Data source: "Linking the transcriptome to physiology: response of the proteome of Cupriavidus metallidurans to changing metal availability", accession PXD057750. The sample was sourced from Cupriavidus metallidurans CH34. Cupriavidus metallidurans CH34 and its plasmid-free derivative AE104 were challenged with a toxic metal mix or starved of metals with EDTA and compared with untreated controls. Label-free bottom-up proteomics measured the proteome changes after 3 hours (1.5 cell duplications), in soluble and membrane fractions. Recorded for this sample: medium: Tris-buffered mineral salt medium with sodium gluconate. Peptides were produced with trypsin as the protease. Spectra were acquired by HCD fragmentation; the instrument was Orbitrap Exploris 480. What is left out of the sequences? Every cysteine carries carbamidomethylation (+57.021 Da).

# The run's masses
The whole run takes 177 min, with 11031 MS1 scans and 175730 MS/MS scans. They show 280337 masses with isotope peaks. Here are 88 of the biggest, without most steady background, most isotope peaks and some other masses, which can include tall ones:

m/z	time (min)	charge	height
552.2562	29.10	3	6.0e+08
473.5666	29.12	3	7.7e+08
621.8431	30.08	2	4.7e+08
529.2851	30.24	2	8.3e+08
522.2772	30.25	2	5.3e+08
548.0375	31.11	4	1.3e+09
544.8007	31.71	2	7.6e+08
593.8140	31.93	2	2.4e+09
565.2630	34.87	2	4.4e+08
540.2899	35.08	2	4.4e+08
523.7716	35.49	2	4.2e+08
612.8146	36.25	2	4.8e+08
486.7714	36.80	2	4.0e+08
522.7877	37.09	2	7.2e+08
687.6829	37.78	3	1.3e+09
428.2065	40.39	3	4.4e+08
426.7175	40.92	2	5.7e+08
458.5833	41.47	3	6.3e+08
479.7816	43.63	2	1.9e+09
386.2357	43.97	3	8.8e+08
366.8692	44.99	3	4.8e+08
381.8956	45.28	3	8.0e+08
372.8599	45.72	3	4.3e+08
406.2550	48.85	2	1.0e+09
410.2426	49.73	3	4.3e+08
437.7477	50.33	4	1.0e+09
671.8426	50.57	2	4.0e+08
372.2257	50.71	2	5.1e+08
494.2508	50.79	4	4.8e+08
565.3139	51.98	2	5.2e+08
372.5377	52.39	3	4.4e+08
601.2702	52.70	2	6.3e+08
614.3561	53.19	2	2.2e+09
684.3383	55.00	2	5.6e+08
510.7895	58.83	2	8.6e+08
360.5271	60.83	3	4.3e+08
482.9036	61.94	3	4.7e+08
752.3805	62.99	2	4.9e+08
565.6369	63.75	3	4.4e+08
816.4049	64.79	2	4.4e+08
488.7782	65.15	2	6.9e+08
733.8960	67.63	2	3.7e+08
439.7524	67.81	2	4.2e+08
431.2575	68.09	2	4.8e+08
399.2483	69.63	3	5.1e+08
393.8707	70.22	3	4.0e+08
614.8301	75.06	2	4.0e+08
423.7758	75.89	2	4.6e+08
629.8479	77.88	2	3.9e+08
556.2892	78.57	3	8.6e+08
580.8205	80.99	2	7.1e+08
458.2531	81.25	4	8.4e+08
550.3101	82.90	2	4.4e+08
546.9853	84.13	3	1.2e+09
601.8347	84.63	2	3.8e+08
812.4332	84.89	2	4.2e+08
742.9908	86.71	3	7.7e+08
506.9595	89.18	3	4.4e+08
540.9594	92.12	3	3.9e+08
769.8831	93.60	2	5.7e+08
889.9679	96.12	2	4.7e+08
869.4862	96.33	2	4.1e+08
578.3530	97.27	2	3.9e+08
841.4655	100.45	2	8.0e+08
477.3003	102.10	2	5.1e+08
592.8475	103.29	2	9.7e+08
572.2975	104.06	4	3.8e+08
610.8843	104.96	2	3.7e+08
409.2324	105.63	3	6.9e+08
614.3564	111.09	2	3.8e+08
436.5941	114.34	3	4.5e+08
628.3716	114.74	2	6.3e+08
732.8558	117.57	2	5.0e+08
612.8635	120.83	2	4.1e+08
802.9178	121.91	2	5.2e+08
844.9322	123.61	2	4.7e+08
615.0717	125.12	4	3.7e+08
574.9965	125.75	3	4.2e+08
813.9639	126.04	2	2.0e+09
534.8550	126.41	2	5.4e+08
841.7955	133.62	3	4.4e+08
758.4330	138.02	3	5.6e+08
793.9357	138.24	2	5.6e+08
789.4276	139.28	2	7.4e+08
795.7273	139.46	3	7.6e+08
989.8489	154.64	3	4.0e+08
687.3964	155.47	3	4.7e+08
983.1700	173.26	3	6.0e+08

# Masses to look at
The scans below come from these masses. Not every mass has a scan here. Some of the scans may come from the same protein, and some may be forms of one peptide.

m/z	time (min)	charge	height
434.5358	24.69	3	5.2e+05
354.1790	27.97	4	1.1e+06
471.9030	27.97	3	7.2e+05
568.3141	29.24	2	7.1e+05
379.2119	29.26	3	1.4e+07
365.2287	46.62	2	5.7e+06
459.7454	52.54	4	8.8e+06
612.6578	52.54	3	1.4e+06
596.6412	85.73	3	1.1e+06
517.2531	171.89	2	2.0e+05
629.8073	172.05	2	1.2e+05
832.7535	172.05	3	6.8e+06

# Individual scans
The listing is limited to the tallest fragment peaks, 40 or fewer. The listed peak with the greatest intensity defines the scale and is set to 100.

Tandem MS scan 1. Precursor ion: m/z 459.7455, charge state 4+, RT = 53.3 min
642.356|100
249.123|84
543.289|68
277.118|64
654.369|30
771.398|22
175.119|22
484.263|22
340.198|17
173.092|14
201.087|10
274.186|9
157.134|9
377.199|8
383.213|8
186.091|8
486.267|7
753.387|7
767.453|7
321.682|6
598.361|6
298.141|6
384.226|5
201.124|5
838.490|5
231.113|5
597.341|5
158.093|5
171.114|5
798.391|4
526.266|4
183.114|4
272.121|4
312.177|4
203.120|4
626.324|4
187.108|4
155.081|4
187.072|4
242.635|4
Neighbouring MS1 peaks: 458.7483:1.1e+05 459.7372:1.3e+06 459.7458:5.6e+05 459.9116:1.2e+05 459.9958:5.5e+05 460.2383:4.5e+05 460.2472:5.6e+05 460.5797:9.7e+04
Suggested sequence: TAEKAPEAAEALGLTAHR (99%)
Source protein: Acetyl-coenzyme A carboxylase carboxyl transferase subunit alpha (accA, Q1LPF3)
Annotated peaks: b2-H2O (155.081), y1-NH3 (158.093), b2 (173.092), y1 (175.119), y4++ (242.635), int(EAA) (272.121), int(APE) (298.141), y2 (312.177), y3 (383.213), y7++ (384.226), y4 (484.263), y5 (597.341), y6 (654.369), y7 (767.453), b8 (798.391), y8 (838.490)

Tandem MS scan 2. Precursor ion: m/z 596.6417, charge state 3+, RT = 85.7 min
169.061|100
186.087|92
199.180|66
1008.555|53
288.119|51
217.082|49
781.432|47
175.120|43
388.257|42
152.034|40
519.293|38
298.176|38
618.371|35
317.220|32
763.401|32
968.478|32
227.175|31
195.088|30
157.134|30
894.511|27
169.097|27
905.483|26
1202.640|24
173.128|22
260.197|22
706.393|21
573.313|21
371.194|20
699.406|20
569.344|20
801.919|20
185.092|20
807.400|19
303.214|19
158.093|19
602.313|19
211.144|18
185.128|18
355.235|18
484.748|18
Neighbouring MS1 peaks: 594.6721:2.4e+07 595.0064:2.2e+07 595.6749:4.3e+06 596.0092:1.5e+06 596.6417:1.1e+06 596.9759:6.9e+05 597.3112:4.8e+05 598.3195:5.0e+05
Suggested sequence: GQSEAIGHNLYVMAGLK (99%)
Source protein: Acetyl-coenzyme A carboxylase carboxyl transferase subunit alpha (accA, Q1LPF3)
Annotated peaks: int(AI-CO) (157.134), a2 (158.093), b2-NH3 (169.061), int(AI) (185.128), b2 (186.087), int(GH) (195.088), int(SE) (217.082), y2 (260.197), int(SEA) (288.119), y3 (317.220), int(EAIG) (371.194), y4 (388.257), y5 (519.293), y10++ (573.313), y6 (618.371), y7 (781.432), y15++ (801.919), y8 (894.511), y9 (1008.555), y11 (1202.640)

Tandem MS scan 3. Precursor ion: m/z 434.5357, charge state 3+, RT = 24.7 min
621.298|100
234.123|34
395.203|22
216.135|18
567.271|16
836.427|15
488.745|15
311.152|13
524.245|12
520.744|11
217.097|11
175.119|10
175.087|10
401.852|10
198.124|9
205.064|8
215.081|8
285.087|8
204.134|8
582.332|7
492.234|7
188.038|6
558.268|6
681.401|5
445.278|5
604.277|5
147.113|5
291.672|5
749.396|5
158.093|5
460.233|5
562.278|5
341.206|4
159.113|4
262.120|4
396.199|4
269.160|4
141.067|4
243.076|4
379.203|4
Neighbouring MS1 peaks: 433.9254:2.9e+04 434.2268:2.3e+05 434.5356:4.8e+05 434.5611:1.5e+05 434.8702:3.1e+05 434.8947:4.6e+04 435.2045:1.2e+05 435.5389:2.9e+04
Suggested sequence: NFGM[Oxidation]SKPEGYR (99%)
Source protein: Acetyl-coenzyme A carboxylase carboxyl transferase subunit alpha (accA, Q1LPF3)
Annotated peaks: y1-NH3 (158.093), y1 (175.119), int(SK-H2O) (198.124), int(GM[Oxidation]) (205.064), int(SK) (216.135), a2 (234.123), b2 (262.120), y5++ (311.152), y3 (395.203), y8-CH4SO++ (460.233), y9-CH4SO++ (488.745), y8++ (492.234), y9++ (520.744), y4 (524.245), y5-NH3 (604.277), y5 (621.298), y6 (749.396), y7 (836.427)

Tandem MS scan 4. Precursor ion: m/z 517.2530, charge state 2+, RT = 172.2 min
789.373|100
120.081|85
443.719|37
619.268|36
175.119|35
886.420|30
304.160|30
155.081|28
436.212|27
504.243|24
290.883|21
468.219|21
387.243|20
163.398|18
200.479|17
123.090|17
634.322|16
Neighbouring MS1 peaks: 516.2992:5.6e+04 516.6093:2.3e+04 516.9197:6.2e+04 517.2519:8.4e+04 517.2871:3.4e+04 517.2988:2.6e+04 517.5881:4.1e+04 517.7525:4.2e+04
Suggested sequence: FPGIDAEER (99%)
Source protein: Acetyl-coenzyme A carboxylase carboxyl transferase subunit alpha (accA, Q1LPF3)
Annotated peaks: imm F (120.081), int(PG) (155.081), y1 (175.119), y2 (304.160), y8++ (443.719), y4 (504.243), y5 (619.268), y7 (789.373), y8 (886.420)

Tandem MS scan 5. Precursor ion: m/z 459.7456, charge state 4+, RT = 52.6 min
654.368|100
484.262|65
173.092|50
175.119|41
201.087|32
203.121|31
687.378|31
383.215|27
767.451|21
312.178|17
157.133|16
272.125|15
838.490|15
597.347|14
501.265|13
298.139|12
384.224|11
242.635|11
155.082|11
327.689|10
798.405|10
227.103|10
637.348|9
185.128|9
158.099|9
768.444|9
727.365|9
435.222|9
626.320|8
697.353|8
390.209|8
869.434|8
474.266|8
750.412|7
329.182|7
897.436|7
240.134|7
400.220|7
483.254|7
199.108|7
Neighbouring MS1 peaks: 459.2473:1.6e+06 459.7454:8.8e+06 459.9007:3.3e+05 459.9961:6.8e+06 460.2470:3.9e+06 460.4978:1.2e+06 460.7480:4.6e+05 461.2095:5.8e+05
Same precursor as scan 1. Shared peaks include that scan's y2, y3, y4, y4++, y5, y6, y7 and y8.
Suggested sequence: TAEKAPEAAEALGLTAHR (99%)
Source protein: Acetyl-coenzyme A carboxylase carboxyl transferase subunit alpha (accA, Q1LPF3)
Annotated peaks: b2-H2O (155.082), int(AL-CO) (157.133), b2 (173.092), y1 (175.119), int(AL) (185.128), int(PE-CO) (199.108), int(AE) (201.087), int(PE) (227.103), y4++ (242.635), int(EAA) (272.125), int(APE) (298.139), y2 (312.178), y6++ (327.689), int(AEK) (329.182), y3 (383.215), int(AEKA) (400.220), b9++ (435.222), b5-H2O (483.254), y4 (484.262), b5 (501.265), y5 (597.347), y6 (654.368), b7 (727.365), y7 (767.451), b8 (798.405), y8 (838.490), b9 (869.434)

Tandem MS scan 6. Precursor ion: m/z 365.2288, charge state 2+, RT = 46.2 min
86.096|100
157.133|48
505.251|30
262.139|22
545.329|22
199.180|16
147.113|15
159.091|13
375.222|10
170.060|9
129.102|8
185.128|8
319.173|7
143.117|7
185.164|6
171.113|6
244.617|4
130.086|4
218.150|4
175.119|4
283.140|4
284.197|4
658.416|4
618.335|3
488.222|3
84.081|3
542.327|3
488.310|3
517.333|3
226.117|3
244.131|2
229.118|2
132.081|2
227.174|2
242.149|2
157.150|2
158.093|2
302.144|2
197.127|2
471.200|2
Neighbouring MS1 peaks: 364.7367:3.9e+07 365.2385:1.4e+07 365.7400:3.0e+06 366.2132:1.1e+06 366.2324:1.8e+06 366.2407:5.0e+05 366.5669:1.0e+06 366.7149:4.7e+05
Suggested sequence: ALGLIDK (99%)
Source protein: Acetyl-coenzyme A carboxylase carboxyl transferase subunit alpha (accA, Q1LPF3)
Annotated peaks: imm K-NH3 (84.081), imm L/I (86.096), y1-H2O (129.102), y1-NH3 (130.086), int(LG-CO) (143.117), y1 (147.113), a2 (157.133), int(LG) (171.113), b2 (185.128), int(LI-CO) (199.180), int(LI) (227.174), int(ID) (229.118), b3 (242.149), y2-H2O (244.131), y2 (262.139), int(LGL) (284.197), y3 (375.222), y4 (488.310), y5 (545.329), y6 (658.416)

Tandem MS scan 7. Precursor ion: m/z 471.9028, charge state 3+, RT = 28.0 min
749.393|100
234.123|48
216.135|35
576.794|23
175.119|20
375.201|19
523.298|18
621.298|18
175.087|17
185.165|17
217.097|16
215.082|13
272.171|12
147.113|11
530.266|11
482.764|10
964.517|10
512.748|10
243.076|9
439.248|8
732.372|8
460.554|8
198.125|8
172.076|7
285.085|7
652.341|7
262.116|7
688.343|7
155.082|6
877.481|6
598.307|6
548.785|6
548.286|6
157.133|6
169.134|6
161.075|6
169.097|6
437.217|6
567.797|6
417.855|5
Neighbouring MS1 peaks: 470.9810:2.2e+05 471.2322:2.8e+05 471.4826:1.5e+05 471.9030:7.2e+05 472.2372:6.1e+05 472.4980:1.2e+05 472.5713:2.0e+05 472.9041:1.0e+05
Against scan 3, the neutral mass is about 112.10 Da heavier. The peaks in common include that scan's b2. Shifted by that mass, divided by the ion's charge: that scan's y8++ to 548.286 (y9++ here), y9++ to 576.794 (y10++ here).
Suggested sequence: NFGMSKPEGYRK (99%)
Source protein: Acetyl-coenzyme A carboxylase carboxyl transferase subunit alpha (accA, Q1LPF3)
Annotated peaks: y1 (147.113), int(SK-H2O) (198.125), int(SK) (216.135), a2 (234.123), b2 (262.116), y6++ (375.201), y7++ (439.248), y8++ (482.764), y4 (523.298), y9++ (548.286), y9++ M+1 (548.785), y10++ (576.794), y5 (652.341), y6-NH3 (732.372), y6 (749.393), y7 (877.481), y8 (964.517)

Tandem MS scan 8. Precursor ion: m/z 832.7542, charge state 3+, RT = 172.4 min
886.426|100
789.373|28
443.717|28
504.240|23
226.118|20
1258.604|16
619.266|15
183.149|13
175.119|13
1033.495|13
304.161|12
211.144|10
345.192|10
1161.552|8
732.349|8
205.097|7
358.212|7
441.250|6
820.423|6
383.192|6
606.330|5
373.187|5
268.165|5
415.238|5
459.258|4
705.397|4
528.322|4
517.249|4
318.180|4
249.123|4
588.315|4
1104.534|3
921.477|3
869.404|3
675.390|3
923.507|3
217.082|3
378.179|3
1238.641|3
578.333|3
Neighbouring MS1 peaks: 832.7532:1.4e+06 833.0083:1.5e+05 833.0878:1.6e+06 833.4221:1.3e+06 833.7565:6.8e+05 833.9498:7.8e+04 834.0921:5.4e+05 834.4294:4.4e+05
Against scan 4, the neutral mass is about 1462.75 Da heavier. Shared peaks include that scan's y1, y2, y4, y5, y7, y8 and y8++.
Suggested sequence: FGLPIFTFVDTPGAFPGIDAEER (99%)
Source protein: Acetyl-coenzyme A carboxylase carboxyl transferase subunit alpha (accA, Q1LPF3)
Annotated peaks: y1 (175.119), int(LP-CO) (183.149), b2 (205.097), int(LP) (211.144), int(DT) (217.082), int(PGA) (226.118), int(FT) (249.123), int(GLP) (268.165), y2 (304.161), b3 (318.180), int(PIF) (358.212), int(PGAF) (373.187), int(PGID) (383.192), b4 (415.238), y8++ (443.717), int(PIFT) (459.258), y4 (504.240), y9++ (517.249), b5 (528.322), int(PIFTF) (606.330), y5 (619.266), b6 (675.390), int(PIFTFV) (705.397), y6 (732.349), y7 (789.373), y8-NH3 (869.404), y8 (886.426), b8 (923.507), y9 (1033.495), y10 (1104.534), y11 (1161.552), b11 (1238.641), y12 (1258.604)

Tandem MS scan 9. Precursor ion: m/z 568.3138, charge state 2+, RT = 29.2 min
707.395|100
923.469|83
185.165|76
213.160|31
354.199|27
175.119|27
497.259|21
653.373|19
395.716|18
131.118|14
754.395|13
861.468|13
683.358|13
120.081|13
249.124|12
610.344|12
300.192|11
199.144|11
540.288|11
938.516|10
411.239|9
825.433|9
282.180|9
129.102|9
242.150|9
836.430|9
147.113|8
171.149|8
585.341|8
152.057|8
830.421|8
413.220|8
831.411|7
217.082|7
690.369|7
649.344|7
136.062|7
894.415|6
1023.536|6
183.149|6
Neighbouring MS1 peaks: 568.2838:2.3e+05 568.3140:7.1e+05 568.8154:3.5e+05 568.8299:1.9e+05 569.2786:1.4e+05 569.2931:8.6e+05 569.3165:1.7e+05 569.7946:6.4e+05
Suggested sequence: IVSEPLGGAHR (99%)
Source protein: Acetyl-coenzyme A carboxylase carboxyl transferase subunit alpha (accA, Q1LPF3)
Annotated peaks: y1 (175.119), a2 (185.165), b2 (213.160), int(SE) (217.082), b3-H2O (282.180), b3 (300.192), y7++ (354.199), y5 (497.259), y6 (610.344), y7-NH3 (690.369), y7 (707.395), y8 (836.430), y9 (923.469)

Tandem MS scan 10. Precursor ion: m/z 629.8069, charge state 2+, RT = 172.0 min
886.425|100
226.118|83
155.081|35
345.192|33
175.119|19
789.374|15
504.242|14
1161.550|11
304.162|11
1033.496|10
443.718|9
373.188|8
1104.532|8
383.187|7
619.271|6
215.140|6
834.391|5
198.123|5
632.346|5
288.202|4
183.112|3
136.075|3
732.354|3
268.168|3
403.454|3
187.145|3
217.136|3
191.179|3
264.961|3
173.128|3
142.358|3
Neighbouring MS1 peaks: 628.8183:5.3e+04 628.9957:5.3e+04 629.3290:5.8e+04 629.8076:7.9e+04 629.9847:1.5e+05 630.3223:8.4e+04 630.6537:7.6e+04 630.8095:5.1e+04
Compared with scan 4, the neutral mass is about 225.11 Da heavier. The peaks in common include scan 4's y1, y2, y4, y5, y7, y8 and y8++.
Suggested sequence: PGAFPGIDAEER (99%)
Source protein: Acetyl-coenzyme A carboxylase carboxyl transferase subunit alpha (accA, Q1LPF3)
Annotated peaks: b2 (155.081), y1 (175.119), a3 (198.123), b3 (226.118), y2 (304.162), a4 (345.192), b4 (373.188), y8++ (443.718), y4 (504.242), y5 (619.271), y6 (732.354), y7 (789.374), y8 (886.425), y9 (1033.496), y10 (1104.532), y11 (1161.550)

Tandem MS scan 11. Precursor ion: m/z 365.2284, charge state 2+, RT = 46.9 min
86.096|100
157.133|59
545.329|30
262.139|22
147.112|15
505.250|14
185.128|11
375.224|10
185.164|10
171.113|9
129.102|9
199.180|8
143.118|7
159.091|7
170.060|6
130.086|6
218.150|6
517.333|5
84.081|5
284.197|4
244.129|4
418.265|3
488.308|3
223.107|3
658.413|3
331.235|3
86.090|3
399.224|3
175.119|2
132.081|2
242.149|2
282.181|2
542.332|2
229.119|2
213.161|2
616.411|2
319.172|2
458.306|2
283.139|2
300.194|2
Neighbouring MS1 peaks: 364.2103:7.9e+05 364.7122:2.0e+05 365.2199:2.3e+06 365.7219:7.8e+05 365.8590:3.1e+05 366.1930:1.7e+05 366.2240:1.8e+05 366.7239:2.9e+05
Same precursor as scan 6. Recurring here: that scan's b2, b3, y1, y2, y3, y4, y5 and y6.
Suggested sequence: ALGLIDK (99%)
Source protein: Acetyl-coenzyme A carboxylase carboxyl transferase subunit alpha (accA, Q1LPF3)
Annotated peaks: imm K-NH3 (84.081), imm L/I (86.096), y1-H2O (129.102), y1-NH3 (130.086), int(LG-CO) (143.118), y1 (147.112), a2 (157.133), int(LG) (171.113), b2 (185.128), int(ID) (229.119), b3 (242.149), y2-H2O (244.129), y2 (262.139), int(LGL) (284.197), y3 (375.224), int(GLID) (399.224), y4 (488.308), y5 (545.329), y6 (658.413)

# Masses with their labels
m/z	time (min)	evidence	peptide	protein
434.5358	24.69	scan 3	NFGM[Oxidation]SKPEGYR	accA
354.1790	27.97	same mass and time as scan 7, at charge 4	NFGMSKPEGYRK	accA
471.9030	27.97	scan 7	NFGMSKPEGYRK	accA
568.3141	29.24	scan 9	IVSEPLGGAHR	accA
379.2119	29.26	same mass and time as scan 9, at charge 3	IVSEPLGGAHR	accA
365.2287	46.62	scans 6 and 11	ALGLIDK	accA
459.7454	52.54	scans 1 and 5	TAEKAPEAAEALGLTAHR	accA
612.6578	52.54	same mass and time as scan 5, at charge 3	TAEKAPEAAEALGLTAHR	accA
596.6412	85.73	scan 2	GQSEAIGHNLYVMAGLK	accA
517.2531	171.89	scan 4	FPGIDAEER	accA
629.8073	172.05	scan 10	PGAFPGIDAEER	accA
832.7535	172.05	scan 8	FGLPIFTFVDTPGAFPGIDAEER	accA

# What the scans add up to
- Scans 1, 2, 3, 4, 5, 6, 7, 8, 9, 10 and 11: 9 peptides of Acetyl-coenzyme A carboxylase carboxyl transferase subunit alpha (accA, Q1LPF3). These scans cover residues 128-139, 150-189, 237-254 and 257-274 of its 323 residues.